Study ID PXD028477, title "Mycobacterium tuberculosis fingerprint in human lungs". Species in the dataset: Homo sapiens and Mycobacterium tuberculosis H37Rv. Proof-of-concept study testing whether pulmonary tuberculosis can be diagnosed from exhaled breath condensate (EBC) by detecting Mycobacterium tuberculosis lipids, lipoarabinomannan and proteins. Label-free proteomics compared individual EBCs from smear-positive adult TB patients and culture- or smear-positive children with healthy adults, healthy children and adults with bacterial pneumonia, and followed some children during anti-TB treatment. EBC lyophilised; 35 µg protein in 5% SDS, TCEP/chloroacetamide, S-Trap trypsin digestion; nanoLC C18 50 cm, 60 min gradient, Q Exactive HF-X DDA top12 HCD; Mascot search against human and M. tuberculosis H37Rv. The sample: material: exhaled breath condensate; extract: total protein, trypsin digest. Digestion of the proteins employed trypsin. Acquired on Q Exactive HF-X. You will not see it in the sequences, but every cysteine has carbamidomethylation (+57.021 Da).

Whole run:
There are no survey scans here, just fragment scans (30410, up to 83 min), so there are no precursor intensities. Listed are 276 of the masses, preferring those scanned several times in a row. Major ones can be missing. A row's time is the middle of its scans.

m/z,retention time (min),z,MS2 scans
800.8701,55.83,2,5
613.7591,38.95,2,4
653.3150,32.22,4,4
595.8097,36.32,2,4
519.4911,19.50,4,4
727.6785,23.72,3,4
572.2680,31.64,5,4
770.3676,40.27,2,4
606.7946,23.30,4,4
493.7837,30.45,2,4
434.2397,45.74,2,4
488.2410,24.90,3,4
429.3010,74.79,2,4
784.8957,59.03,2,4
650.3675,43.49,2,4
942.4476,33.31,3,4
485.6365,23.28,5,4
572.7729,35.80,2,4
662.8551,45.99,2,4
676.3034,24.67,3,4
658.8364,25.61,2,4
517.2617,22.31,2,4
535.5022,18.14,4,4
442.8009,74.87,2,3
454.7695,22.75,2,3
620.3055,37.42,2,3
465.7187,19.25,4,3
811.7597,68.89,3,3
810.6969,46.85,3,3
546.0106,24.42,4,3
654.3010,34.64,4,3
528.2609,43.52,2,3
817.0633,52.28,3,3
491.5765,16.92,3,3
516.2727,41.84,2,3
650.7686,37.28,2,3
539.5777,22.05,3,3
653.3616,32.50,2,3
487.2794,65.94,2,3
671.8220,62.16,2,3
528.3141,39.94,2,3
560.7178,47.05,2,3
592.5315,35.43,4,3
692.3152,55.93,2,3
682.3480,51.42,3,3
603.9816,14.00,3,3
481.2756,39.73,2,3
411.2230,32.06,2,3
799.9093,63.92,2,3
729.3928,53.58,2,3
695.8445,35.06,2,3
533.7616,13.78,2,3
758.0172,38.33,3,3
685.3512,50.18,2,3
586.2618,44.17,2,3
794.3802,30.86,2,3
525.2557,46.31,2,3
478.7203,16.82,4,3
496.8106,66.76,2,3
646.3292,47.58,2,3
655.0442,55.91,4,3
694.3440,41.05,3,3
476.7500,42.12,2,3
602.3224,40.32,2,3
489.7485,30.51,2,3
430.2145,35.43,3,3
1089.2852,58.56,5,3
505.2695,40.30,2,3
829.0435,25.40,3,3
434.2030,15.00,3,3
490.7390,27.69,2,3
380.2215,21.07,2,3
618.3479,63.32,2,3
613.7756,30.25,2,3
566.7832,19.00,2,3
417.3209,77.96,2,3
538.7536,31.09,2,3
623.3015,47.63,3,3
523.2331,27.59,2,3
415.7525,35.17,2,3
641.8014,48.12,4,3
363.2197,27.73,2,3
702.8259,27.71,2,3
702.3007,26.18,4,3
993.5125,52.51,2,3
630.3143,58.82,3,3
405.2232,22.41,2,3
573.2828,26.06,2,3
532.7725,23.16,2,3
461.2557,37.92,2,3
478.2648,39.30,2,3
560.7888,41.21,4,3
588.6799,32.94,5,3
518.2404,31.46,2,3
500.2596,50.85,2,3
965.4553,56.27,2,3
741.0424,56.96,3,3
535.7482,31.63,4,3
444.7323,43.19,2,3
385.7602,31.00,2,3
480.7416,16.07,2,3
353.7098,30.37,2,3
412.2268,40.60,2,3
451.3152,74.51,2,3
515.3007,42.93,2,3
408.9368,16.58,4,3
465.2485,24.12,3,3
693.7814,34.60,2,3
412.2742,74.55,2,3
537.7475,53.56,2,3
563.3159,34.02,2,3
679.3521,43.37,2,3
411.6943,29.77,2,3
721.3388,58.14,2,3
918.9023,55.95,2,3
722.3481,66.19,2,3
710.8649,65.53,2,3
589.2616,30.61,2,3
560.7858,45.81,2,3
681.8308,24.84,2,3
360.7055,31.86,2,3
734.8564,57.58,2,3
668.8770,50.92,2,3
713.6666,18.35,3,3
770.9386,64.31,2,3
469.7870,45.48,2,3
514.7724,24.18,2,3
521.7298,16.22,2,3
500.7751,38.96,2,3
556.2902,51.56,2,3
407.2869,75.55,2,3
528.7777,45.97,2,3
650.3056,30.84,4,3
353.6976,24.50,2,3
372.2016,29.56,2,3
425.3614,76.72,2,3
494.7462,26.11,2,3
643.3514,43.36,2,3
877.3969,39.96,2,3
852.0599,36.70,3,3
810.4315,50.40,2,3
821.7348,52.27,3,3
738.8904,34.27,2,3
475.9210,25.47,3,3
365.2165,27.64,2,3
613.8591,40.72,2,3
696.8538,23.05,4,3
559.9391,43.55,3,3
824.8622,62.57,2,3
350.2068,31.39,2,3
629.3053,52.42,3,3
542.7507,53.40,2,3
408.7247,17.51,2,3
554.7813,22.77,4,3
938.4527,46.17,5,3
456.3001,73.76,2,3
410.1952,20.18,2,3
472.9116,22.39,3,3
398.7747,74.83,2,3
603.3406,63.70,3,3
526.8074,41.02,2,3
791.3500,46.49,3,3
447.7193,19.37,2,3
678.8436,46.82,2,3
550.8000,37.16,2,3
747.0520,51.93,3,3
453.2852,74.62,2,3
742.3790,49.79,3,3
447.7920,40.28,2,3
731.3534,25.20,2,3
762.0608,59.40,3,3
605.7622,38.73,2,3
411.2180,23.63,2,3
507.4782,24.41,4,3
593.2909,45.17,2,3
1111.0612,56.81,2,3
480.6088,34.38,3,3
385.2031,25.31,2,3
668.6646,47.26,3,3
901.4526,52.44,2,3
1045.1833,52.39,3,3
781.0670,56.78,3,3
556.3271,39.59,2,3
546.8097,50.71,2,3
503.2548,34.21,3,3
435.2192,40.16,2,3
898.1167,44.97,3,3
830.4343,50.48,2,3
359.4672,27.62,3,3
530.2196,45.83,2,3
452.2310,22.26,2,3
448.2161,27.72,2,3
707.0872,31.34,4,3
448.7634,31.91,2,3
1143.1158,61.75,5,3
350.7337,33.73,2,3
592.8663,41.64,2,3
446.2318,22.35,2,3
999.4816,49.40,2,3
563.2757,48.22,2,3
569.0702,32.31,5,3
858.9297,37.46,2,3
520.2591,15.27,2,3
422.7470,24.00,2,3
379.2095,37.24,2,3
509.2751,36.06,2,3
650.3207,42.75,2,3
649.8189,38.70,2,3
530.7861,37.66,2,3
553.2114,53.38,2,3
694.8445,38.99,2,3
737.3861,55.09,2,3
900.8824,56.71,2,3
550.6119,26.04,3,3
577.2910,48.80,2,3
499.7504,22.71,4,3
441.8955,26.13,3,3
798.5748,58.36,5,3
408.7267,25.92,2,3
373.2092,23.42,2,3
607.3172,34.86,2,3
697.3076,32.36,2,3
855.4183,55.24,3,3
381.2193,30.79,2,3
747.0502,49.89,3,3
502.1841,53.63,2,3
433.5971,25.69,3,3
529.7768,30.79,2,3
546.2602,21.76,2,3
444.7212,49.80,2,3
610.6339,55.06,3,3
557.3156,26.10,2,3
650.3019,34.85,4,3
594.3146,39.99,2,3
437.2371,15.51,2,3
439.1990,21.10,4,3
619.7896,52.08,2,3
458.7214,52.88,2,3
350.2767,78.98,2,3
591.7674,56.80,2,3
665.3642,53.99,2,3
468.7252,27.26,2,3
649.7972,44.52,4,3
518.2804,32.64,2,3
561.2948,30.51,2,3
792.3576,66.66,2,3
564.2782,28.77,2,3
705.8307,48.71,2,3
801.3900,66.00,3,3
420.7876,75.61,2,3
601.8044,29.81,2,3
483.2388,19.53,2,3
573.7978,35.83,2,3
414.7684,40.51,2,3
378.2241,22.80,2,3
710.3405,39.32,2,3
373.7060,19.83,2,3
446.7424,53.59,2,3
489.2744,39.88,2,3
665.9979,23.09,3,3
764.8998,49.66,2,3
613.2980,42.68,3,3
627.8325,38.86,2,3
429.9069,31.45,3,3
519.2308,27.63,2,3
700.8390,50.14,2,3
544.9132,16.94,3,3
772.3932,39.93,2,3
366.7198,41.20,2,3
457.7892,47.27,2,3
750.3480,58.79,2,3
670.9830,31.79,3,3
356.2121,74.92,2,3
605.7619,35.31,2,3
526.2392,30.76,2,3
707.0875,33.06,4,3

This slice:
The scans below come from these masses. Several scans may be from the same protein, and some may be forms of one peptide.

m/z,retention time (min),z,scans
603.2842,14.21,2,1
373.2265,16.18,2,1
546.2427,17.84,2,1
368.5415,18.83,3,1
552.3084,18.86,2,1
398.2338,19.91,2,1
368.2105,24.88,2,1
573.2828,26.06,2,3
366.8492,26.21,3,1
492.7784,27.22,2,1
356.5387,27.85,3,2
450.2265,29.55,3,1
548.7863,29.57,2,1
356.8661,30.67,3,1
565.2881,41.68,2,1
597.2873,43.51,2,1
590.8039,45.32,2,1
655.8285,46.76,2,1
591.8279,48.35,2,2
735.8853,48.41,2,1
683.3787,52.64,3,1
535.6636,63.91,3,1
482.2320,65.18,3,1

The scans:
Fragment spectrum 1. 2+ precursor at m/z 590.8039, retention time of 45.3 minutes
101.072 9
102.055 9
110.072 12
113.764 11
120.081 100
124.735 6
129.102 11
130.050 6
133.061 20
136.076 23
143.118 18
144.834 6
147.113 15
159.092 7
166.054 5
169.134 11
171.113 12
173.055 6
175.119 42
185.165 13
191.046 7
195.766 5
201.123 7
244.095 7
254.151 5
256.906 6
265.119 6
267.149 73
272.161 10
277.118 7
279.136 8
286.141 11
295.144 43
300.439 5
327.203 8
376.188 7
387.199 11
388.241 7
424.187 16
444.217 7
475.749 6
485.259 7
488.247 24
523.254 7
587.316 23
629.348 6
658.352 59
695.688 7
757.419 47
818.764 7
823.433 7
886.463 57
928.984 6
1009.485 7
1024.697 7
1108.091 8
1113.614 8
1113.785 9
Interpreted peaks: 102.06 immonium E, 120.08 immonium F, 143.12 int VA-CO, 171.11 int VA, 175.12 y1, 201.12 int VT, 254.15 int AVT-H2O, 267.15 a2, 272.16 int AVT, 277.12 int FE, 295.14 b2, 376.19 int FEV, 387.20 y3, 424.19 b3, 488.25 y4, 523.25 b4, 587.32 y5, 658.35 y6, 757.42 y7, 886.46 y8
First choice: FFEVAVTPDR [99%]

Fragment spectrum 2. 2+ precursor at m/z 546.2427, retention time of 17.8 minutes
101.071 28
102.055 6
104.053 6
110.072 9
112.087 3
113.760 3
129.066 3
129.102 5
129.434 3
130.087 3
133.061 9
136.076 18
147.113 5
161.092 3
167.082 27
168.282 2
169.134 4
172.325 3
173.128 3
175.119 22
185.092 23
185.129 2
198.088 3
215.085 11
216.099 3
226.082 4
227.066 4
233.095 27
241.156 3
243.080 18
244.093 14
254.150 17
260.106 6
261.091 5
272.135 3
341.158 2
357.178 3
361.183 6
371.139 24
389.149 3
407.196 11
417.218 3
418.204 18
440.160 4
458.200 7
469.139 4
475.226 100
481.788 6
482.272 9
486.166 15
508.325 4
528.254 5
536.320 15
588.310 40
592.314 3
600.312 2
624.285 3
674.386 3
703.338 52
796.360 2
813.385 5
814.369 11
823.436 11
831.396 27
Interpreted peaks: 101.07 immonium Q, 102.06 a1, 104.05 immonium M, 112.09 immonium R-NH3, 175.12 y1, 216.10 int QD-CO, 233.10 a2, 243.08 b2-H2O, 244.09 int QD, 260.11 int MQ, 261.09 b2, 357.18 int QDL, 361.18 y3, 371.14 b3-H2O, 389.15 b3, 407.20 y8-H2O++, 418.20 y4, 458.20 y5-NH3, 475.23 y5, 486.17 b4-H2O, 588.31 y6, 703.34 y7, 813.39 y8-H2O, 814.37 y8-NH3, 831.40 y8
First choice: EMQDLGGGER [99%]

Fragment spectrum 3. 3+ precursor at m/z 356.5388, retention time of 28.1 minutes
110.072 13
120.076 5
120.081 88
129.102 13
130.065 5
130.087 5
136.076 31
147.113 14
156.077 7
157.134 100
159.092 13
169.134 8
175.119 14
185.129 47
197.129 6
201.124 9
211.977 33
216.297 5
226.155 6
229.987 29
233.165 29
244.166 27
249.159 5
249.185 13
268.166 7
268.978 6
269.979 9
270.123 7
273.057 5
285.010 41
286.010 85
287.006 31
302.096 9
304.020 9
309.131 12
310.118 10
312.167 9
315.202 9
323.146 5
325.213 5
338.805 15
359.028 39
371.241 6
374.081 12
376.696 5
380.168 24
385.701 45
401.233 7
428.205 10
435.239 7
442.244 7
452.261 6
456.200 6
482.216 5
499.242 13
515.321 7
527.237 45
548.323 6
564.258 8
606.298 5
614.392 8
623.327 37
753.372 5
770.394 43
Interpreted peaks: 110.07 immonium H, 120.08 immonium F, 129.10 y1-H2O, 130.09 y1-NH3, 147.11 y1, 157.13 a2, 185.13 b2, 226.16 y2-H2O, 244.17 y2, 309.13 int GNH, 312.17 y6++, 315.20 y3, 323.15 int NHA, 380.17 int GNHA, 385.70 y7++, 435.24 y4-NH3, 442.24 y8++, 452.26 y4, 456.20 int FGNH, 606.30 y6-NH3, 623.33 y6, 753.37 y7-NH3, 770.39 y7
First choice: IALFGNHAPK [99%]

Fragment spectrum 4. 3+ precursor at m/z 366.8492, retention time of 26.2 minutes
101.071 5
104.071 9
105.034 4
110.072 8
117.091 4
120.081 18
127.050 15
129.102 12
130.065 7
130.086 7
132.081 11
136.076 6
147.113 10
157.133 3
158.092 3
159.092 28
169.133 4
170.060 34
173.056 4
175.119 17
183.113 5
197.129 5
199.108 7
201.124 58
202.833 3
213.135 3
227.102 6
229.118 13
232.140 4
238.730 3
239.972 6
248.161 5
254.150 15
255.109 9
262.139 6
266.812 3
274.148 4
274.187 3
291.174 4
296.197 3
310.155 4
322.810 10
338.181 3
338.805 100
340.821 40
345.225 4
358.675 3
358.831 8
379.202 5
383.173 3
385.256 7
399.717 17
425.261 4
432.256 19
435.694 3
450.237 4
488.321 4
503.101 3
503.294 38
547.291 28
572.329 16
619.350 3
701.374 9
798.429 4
Interpreted peaks: 110.07 immonium H, 120.08 immonium F, 158.09 y1-NH3, 173.06 b2, 175.12 y1, 213.14 y3++, 399.72 y6++, 425.26 y3, 572.33 y4, 701.37 y5, 798.43 y6
First choice: GDGAPEFHLR [90%]

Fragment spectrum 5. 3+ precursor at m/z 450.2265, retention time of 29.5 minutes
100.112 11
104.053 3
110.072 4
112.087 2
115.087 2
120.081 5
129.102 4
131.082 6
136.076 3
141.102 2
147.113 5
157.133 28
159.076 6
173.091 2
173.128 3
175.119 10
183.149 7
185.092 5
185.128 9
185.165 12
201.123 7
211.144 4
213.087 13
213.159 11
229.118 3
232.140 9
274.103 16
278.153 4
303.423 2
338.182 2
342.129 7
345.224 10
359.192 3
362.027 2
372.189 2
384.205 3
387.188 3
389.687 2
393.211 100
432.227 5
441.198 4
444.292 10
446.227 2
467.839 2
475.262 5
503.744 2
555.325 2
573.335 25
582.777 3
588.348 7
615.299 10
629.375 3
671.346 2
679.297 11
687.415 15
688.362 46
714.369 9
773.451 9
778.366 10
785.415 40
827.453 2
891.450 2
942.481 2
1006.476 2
Interpreted peaks: 104.05 immonium M, 110.07 immonium H, 112.09 immonium R-NH3, 136.08 immonium Y, 157.13 a2, 175.12 y1, 185.13 b2, 338.18 y2, 389.69 y6++, 446.23 y7++, 503.74 y8++, 582.78 y10++, 615.30 y5-CH4SO, 679.30 y5, 714.37 y6-CH4SO, 778.37 y6, 827.45 y7-CH4SO, 891.45 y7, 942.48 y8-CH4SO, 1006.48 y8
First choice: ALSADIVGM(ox)HYR [99%]
Probable co-eluting peptide: IPDEVLGR, charge 2, m/z 449.75; its peaks: 211.14 b2, 232.14 y2, 345.22 y3, 444.29 y4, 573.34 y5, 688.36 y6, 785.42 y7

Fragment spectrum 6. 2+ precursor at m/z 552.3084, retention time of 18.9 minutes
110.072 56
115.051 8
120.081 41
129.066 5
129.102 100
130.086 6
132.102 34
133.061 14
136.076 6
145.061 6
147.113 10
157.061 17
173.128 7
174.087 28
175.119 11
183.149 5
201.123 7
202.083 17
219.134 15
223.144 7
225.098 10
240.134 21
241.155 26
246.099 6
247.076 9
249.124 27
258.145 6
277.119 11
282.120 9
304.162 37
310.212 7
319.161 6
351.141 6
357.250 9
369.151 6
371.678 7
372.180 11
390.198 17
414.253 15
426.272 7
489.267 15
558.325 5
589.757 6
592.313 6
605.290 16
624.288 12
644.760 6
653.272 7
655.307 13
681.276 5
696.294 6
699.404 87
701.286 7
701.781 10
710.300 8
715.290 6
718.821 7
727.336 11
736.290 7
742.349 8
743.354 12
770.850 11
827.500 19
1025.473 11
Interpreted peaks: 120.08 immonium F, 129.10 y1-H2O, 130.09 y1-NH3, 147.11 y1, 249.12 a2, 277.12 b2, 310.21 int PIV, 319.16 y3, 390.20 y4, 414.25 y8++, 489.27 y5, 699.40 y7, 827.50 y8
First choice: FEKPIVAGDK [99%]

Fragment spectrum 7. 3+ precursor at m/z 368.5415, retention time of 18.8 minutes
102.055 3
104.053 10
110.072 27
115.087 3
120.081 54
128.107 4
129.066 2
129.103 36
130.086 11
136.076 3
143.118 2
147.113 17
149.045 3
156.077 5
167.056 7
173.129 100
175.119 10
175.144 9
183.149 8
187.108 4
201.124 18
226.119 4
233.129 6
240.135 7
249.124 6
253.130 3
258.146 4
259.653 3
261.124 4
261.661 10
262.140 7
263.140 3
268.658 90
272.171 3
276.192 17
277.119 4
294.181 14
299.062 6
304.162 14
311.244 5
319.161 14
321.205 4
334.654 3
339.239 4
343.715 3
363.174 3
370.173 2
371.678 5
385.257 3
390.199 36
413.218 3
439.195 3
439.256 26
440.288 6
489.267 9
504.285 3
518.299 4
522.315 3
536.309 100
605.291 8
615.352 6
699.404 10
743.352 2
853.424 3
The same neutral mass as scan 6, at another charge and at about the same time. Recurring here: scan 6's b2, y1, y3, y4, y5 and y7.
Interpreted peaks: 102.06 immonium E, 120.08 immonium F, 129.10 y1-H2O, 130.09 y1-NH3, 147.11 y1, 249.12 a2, 262.14 y2, 277.12 b2, 319.16 y3, 339.24 int KPI, 390.20 y4, 489.27 y5, 615.35 b5, 699.40 y7
First choice: FEKPIVAGDK [99%]

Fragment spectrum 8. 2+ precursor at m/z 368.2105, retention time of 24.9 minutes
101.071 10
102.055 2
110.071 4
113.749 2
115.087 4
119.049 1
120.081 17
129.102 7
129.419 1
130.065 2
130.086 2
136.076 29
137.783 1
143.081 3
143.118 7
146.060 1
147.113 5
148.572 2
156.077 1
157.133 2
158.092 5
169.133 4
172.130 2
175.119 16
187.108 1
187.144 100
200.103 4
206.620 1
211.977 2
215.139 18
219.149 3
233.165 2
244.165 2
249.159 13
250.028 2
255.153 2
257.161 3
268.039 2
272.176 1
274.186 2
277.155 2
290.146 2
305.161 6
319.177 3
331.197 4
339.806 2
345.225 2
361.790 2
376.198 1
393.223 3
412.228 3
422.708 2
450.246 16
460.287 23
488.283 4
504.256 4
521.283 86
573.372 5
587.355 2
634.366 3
Interpreted peaks: 120.08 immonium F, 158.09 y1-NH3, 175.12 y1, 187.14 a2, 200.10 int AGA, 215.14 b2, 305.16 y2-NH3, 376.20 y3-NH3, 393.22 y3, 450.25 y4, 504.26 y5-NH3, 521.28 y5, 634.37 y6
First choice: TLAGAFR [99%]

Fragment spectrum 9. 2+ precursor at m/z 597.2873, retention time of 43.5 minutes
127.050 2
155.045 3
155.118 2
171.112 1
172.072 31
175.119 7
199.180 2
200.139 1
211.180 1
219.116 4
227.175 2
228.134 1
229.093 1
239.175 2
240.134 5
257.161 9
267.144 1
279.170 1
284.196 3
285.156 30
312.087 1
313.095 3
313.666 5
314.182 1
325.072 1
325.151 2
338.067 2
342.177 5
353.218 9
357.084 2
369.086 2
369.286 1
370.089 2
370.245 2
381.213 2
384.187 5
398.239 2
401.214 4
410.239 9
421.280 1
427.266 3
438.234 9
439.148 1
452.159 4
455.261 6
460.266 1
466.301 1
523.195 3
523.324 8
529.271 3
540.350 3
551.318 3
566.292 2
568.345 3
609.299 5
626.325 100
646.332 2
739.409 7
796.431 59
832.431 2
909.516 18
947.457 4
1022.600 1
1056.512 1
Interpreted peaks: 175.12 y1, 219.12 a2, 257.16 y2-NH3, 460.27 y3, 646.33 y5, 832.43 y7, 947.46 y8
First choice: M(ox)VDSVADWVR [90%]
Probable co-eluting peptide: GNLIGIPGAPER, charge 2, m/z 597.34; its peaks: 172.07 b2, 285.16 b3, 398.24 b4, 401.21 y3, 455.26 b5, 529.27 y5, 568.35 b6, 626.33 y6, 739.41 y7, 796.43 y8, 909.52 y9, 1022.60 y10

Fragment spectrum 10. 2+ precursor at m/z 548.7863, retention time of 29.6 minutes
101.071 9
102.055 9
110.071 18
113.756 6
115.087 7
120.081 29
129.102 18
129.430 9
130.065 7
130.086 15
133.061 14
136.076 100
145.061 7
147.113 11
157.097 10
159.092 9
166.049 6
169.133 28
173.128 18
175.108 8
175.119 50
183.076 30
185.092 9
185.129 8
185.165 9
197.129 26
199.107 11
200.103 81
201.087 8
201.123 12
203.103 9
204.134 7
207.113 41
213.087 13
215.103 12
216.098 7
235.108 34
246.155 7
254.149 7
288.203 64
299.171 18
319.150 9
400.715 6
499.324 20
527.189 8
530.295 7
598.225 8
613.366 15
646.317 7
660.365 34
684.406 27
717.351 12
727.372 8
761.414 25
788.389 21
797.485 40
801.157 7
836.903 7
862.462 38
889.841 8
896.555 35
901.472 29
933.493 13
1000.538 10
Interpreted peaks: 136.08 immonium Y, 175.12 y1, 207.11 a2, 235.11 b2, 288.20 y2, 660.37 y6, 761.41 y7, 862.46 y8, 933.49 y9
First choice: YATTGSLDIR [99%]

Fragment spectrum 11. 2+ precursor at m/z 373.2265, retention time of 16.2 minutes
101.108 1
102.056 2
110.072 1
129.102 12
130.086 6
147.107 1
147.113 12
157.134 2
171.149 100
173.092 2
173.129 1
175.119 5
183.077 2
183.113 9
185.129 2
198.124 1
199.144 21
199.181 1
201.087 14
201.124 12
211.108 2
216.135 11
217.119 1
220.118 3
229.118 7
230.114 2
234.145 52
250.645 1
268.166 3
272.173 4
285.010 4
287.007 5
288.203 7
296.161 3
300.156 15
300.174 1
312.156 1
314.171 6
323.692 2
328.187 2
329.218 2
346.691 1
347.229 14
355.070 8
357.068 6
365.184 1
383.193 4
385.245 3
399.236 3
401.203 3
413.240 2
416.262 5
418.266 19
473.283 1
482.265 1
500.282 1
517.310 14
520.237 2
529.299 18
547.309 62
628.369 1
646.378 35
Interpreted peaks: 101.11 immonium K, 102.06 immonium E, 129.10 y1-H2O, 130.09 y1-NH3, 147.11 y1, 157.13 int AI-CO, 171.15 a2, 173.09 int EA-CO, 183.08 int EA-H2O, 185.13 int AI, 199.14 b2, 201.09 int EA, 201.12 y4-NH3++, 211.11 int VE-H2O, 216.14 y2-H2O, 217.12 y2-NH3, 229.12 int VE, 234.15 y2, 296.16 int EAI-H2O, 300.16 int VEA, 314.17 int EAI, 323.69 y6++, 328.19 b3, 329.22 y3-H2O, 347.23 y3, 401.20 int EAIS, 413.24 int VEAI, 418.27 y4, 529.30 y5-H2O, 547.31 y5, 628.37 y6-H2O, 646.38 y6
First choice: VVEAISK [99%]

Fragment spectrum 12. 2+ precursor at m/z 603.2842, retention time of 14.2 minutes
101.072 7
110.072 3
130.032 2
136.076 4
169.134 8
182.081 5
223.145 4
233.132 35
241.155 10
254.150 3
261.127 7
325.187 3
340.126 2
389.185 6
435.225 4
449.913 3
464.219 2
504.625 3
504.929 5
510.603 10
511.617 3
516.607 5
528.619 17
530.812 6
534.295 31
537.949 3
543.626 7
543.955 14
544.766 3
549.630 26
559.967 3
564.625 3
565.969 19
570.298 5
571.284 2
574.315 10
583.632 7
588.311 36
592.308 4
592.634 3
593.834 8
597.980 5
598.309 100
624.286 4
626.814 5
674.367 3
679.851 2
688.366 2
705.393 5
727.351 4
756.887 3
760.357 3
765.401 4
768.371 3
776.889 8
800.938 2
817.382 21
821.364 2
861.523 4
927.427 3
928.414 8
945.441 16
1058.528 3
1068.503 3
Interpreted peaks: 101.07 immonium Q, 233.13 a2, 261.13 b2, 325.19 b3-CH4SO, 389.19 b3, 464.22 y10-H2O++, 570.30 y6-H2O, 571.28 y6-NH3, 588.31 y6, 760.36 y8, 817.38 y9, 927.43 y10-H2O, 928.41 y10-NH3, 945.44 y10, 1058.53 y11
First choice: M(ox)IQGGDPTGTGR [90%]

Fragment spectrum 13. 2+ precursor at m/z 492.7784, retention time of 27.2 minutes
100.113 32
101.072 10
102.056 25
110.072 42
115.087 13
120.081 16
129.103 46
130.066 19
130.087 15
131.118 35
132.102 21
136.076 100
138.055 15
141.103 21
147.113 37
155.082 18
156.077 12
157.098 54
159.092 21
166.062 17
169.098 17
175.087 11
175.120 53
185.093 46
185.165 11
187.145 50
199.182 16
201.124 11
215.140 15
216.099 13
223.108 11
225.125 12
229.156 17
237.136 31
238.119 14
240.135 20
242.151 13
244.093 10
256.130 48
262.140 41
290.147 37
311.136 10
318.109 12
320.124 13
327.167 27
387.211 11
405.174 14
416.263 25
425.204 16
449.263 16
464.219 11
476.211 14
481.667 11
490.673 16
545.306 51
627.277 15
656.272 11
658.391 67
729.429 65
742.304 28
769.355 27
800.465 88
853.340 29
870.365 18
Interpreted peaks: 102.06 immonium E, 157.10 a2, 175.12 y1, 185.09 b2, 238.12 b3-H2O, 240.14 int PAA, 242.15 int AVA, 256.13 b3, 327.17 b4, 416.26 y4, 449.26 y9++, 545.31 y5, 658.39 y6, 729.43 y7, 800.47 y8
First choice: SPAALEAVAR [99%]

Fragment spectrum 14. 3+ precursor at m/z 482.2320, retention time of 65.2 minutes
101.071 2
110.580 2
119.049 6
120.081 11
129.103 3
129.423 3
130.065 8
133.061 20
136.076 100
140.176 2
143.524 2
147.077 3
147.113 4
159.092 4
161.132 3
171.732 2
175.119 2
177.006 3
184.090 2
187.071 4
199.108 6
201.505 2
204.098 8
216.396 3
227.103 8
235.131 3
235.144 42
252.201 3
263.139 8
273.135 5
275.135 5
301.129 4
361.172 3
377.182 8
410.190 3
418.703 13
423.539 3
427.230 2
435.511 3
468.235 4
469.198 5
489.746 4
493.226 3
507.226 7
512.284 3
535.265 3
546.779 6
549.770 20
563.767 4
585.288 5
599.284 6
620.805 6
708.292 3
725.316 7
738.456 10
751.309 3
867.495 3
Interpreted peaks: nothing assigned
First choice: no confident match

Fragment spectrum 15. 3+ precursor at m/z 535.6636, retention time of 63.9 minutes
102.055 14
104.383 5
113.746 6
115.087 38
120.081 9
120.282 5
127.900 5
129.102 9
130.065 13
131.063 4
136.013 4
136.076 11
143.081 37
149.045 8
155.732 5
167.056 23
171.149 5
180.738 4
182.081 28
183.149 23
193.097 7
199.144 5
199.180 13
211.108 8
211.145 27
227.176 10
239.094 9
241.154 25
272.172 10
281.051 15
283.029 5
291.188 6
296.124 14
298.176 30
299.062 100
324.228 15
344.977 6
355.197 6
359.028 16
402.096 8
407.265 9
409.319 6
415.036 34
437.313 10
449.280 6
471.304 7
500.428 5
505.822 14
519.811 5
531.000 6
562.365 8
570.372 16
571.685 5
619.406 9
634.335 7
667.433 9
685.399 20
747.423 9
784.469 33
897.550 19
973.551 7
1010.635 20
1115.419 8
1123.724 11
Interpreted peaks: 102.06 immonium E, 115.09 a2, 143.08 b2, 272.17 y2, 324.23 int PLL, 437.31 int PLLL, 449.28 y8++, 471.30 y4, 505.82 y9++, 562.37 y10++, 570.37 y5, 667.43 y12++, 685.40 y6, 784.47 y7, 897.55 y8, 1010.64 y9, 1123.72 y10
First choice: AAEPLLLIVDVAKPR [99%]

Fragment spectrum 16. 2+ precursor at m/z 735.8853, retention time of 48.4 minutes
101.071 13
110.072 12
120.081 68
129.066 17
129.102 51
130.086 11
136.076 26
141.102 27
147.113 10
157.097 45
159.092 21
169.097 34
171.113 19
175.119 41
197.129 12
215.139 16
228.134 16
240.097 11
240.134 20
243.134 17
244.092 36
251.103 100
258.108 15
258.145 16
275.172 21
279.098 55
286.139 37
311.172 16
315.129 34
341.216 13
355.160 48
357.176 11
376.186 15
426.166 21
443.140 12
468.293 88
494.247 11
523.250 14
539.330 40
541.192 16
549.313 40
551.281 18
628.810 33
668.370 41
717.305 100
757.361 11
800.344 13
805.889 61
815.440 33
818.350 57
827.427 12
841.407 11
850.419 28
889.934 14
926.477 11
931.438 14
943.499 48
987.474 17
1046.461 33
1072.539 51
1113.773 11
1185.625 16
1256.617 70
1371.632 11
Interpreted peaks: 101.07 immonium Q, 120.08 immonium F, 129.10 a2, 157.10 b2, 175.12 y1, 258.15 a3, 286.14 b3, 468.29 y4, 539.33 y5, 668.37 y6, 815.44 y7, 926.48 y8-NH3, 943.50 y8, 1072.54 y9, 1185.63 y10
First choice: GVELEQFEAPPVR [99%]
Probable co-eluting peptide: DYFDLTPDDDQK, charge 2, m/z 736.32; its peaks: 147.11 y1, 275.17 y2, 279.10 b2, 426.17 b3, 541.19 b4, 717.31 y6, 818.35 y7, 931.44 y8, 1046.46 y9

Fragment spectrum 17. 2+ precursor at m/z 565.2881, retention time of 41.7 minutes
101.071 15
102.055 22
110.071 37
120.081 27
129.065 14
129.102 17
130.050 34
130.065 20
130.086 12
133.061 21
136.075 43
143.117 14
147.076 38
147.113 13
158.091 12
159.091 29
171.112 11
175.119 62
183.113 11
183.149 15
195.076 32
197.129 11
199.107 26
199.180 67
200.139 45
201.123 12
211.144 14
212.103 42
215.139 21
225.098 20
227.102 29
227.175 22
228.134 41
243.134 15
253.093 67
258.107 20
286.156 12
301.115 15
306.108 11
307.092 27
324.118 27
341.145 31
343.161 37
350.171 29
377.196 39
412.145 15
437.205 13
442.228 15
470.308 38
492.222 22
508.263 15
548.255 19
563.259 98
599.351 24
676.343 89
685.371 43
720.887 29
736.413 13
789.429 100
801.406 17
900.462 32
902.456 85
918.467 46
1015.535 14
Interpreted peaks: 102.06 immonium E, 158.09 y1-NH3, 175.12 y1, 195.08 b2-NH3, 212.10 b2, 324.12 b3-NH3, 341.15 b3, 377.20 y3, 437.21 b4-NH3, 492.22 y4, 508.26 y9++, 563.26 y5, 676.34 y6, 789.43 y7, 900.46 y8-H2O, 918.47 y8
First choice: NPELLADMAR [99%]

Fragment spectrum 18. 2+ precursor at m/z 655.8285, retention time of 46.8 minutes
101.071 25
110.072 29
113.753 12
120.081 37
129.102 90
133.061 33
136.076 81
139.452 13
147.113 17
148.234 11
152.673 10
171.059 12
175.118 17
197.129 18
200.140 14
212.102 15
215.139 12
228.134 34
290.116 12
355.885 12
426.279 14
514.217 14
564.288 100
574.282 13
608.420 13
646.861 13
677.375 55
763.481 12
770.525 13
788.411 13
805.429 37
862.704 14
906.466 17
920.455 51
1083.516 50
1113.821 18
Interpreted peaks: 101.07 immonium Q, 120.08 immonium F, 136.08 immonium Y, 175.12 y1, 200.14 a3, 228.13 b3, 564.29 y6, 677.38 y7, 788.41 y8-NH3, 805.43 y8, 920.46 y9, 1083.52 y10
First choice: GGIYDQLGGGFAR [99%]

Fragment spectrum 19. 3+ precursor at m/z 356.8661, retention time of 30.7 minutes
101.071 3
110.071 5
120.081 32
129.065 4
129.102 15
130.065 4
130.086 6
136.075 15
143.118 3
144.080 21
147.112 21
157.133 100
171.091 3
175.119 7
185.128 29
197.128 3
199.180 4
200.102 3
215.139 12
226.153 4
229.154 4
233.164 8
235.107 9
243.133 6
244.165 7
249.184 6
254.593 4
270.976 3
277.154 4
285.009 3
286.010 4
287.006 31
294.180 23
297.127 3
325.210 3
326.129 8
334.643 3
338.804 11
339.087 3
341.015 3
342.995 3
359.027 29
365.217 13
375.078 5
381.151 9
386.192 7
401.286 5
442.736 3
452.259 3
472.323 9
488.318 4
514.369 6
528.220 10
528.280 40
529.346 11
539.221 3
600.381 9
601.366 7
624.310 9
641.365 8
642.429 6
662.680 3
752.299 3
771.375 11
Against scan 3, this peptide measures about 0.98 Da heavier. The peaks in common include that scan's b2, y1, y2 and y4. Moved by the same mass, divided by the ion's charge: scan 3's y6 to 624.31, y7 to 771.38, y7++ to 386.19, y8++ to 442.74.
Interpreted peaks: 110.07 immonium H, 120.08 immonium F, 129.10 y1-H2O, 130.09 y1-NH3, 147.11 y1, 157.13 a2, 185.13 b2, 226.15 y2-H2O, 244.17 y2, 381.15 int GN(deam)HA, 386.19 y7++, 442.74 y8++, 452.26 y4, 624.31 y6, 771.38 y7
First choice: IALFGN(deam)HAPK [95%]

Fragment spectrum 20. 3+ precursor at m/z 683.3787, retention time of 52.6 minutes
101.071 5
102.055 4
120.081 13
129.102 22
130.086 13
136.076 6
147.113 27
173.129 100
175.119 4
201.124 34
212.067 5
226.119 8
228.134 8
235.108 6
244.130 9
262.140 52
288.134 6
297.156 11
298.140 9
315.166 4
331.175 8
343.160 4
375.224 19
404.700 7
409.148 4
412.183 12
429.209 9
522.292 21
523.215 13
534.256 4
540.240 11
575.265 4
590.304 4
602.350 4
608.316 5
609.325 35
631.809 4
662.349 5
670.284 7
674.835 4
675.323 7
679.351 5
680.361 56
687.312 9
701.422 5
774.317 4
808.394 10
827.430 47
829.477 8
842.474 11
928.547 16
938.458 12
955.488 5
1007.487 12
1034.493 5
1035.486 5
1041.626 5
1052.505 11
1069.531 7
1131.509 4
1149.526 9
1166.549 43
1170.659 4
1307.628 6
Interpreted peaks: 101.07 immonium Q, 102.06 immonium E, 129.10 y1-H2O, 130.09 y1-NH3, 147.11 y1, 331.18 b7-H2O++, 404.70 b8++, 590.30 b6-H2O, 602.35 y5, 608.32 b6, 679.35 b7, 701.42 y6, 808.39 b8, 829.48 y7, 928.55 y8, 1007.49 b10, 1041.63 y9
First choice: HANIATAEAQIVQVDQVLK [99%]

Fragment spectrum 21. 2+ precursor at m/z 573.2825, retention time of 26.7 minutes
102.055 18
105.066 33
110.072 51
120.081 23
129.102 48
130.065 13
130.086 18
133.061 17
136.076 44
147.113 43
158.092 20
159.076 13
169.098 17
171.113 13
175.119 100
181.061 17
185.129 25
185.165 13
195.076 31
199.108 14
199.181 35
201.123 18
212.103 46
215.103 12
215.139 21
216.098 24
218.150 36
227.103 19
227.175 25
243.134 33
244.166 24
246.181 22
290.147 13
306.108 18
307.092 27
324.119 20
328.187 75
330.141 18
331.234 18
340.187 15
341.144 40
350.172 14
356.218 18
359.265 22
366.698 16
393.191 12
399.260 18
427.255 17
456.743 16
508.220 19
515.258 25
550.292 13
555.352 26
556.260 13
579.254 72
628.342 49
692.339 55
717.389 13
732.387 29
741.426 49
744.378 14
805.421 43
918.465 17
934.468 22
Relative to scan 17, this peptide measures about 15.99 Da heavier. Shared peaks include scan 17's b2, b3 and y1. Moved by the same mass: that scan's y3 to 393.19, y4 to 508.22, y5 to 579.25, y6 to 692.34, y7 to 805.42.
Interpreted peaks: 102.06 immonium E, 158.09 y1-NH3, 175.12 y1, 195.08 b2-NH3, 212.10 b2, 324.12 b3-NH3, 340.19 int PEL, 341.14 b3, 356.22 int ELL, 393.19 y3, 427.26 int ELLA, 508.22 y4, 515.26 y5-CH4SO, 550.29 b5-NH3, 579.25 y5, 628.34 y6-CH4SO, 692.34 y6, 741.43 y7-CH4SO, 805.42 y7, 934.47 y8
First choice: NPELLADM(ox)AR [99%]

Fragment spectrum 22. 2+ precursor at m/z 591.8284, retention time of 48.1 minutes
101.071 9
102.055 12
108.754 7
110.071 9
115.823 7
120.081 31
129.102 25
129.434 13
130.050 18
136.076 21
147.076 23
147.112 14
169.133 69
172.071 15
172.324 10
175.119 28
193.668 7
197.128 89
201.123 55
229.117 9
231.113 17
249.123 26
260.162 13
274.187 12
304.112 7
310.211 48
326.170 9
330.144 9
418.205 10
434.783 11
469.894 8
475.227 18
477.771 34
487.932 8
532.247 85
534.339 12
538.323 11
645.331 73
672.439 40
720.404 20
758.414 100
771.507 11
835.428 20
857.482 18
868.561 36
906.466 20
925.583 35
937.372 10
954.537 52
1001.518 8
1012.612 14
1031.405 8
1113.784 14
Interpreted peaks: 102.06 immonium E, 175.12 y1, 201.12 a2, 229.12 b2, 310.21 int IPV, 326.17 b3, 418.21 y4, 475.23 y5, 477.77 y10++, 532.25 y6, 538.32 b5, 645.33 y7, 758.41 y8, 857.48 y9, 954.54 y10
First choice: DIPVLIGGGGER [99%]
Probable co-eluting peptide: NGSGPVGLILTR, charge 2, m/z 592.34; its peaks: 172.07 b2, 672.44 y6, 771.51 y7, 868.56 y8, 925.58 y9, 1012.61 y10

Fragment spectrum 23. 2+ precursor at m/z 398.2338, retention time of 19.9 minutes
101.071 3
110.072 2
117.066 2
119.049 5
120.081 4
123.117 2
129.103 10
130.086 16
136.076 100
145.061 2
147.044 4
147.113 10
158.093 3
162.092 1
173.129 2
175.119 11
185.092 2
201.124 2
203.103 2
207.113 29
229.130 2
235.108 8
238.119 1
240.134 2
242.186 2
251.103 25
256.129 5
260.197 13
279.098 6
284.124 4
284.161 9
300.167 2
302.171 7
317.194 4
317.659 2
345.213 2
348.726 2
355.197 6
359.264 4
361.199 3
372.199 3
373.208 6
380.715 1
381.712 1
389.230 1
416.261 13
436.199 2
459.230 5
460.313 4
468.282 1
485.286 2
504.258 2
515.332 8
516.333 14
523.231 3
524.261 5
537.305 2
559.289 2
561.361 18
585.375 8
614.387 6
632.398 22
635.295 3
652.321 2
Interpreted peaks: 129.10 y1-H2O, 130.09 y1-NH3, 136.08 immonium Y, 147.11 y1, 173.13 int TV-CO, 185.09 int TT-H2O, 201.12 int TV, 203.10 int TT, 207.11 a2, 235.11 b2, 242.19 y2-H2O, 260.20 y2, 284.16 int TTV-H2O, 302.17 int TTV, 359.26 y3, 373.21 int ATTV, 389.23 parent-H2O++, 460.31 y4, 561.36 y5, 614.39 y6-H2O, 632.40 y6
First choice: YATTVIK [99%]

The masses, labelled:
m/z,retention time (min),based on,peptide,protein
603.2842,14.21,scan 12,M(ox)IQGGDPTGTGR,ppiA (or a close relative)
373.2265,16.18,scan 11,VVEAISK,ppiA
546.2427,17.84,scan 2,EMQDLGGGER,DSG1
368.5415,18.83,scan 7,FEKPIVAGDK,Rv0635
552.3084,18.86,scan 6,FEKPIVAGDK,Rv0635
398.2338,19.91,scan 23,YATTVIK,ndhA
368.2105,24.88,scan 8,TLAGAFR,ndhA
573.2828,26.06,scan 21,NPELLADM(ox)AR,Possible oxidoreductase (P71701)
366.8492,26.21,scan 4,GDGAPEFHLR,Conserved protein (O53409)
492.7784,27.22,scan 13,SPAALEAVAR,Conserved protein (O53432)
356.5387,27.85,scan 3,IALFGNHAPK,ppiA
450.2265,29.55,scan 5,ALSADIVGM(ox)HYR,Rv0635
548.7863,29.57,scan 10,YATTGSLDIR,Conserved protein (O53409)
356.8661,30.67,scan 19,IALFGN(deam)HAPK,ppiA
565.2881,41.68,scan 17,NPELLADMAR,Possible oxidoreductase (P71701)
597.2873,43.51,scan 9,M(ox)VDSVADWVR,Rv1101c
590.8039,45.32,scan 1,FFEVAVTPDR,Conserved protein (O53931)
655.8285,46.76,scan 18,GGIYDQLGGGFAR,Conserved protein (O53432)
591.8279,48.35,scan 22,DIPVLIGGGGER,Possible oxidoreductase (P71701)
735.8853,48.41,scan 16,GVELEQFEAPPVR,Rv1101c
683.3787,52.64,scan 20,HANIATAEAQIVQVDQVLK,Rv0635
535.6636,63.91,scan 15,AAEPLLLIVDVAKPR,Conserved protein (O53931)
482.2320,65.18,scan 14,unknown,-

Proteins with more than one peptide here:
- Scans 1 and 15: 2 peptides of Conserved protein (Rv1780, O53931). These scans cover residues 16-25 and 109-123 of its 187 residues.
- Scans 3, 11, 12 and 19: 3 peptides of Peptidyl-prolyl cis-trans isomerase A (ppiA, P9WHW3). These scans cover residues 28-37, 79-90 and 155-161 of its 182 residues. 1 of the peptides could also come from a close relative.
- Scans 4 and 10: 2 peptides of Conserved protein (Rv1061, O53409). These scans cover residues 82-91 and 200-209 of its 287 residues.
- Scans 5, 6, 7 and 20: 3 peptides of UPF0336 protein Rv0635 (Rv0635, P9WFK1). These scans cover residues 2-13 and 74-102 of its 158 residues.
- Scans 8 and 23: 2 peptides of Type II NADH:quinone oxidoreductase NdhA (ndhA, P95200). These scans cover residues 196-202 and 343-349 of its 470 residues.
- Scans 9 and 16: 2 peptides of Putative transport protein Rv1101c (Rv1101c, P9WFM3). These scans cover residues 91-100 and 351-363 of its 385 residues.
- Scans 13 and 18: 2 peptides of Conserved protein (Rv1084, O53432). These scans cover residues 225-234 and 242-254 of its 673 residues.
- Scans 17, 21 and 22: 2 peptides of Possible oxidoreductase (Rv0044c, P71701). These scans cover residues 90-99 and 160-171 of its 264 residues.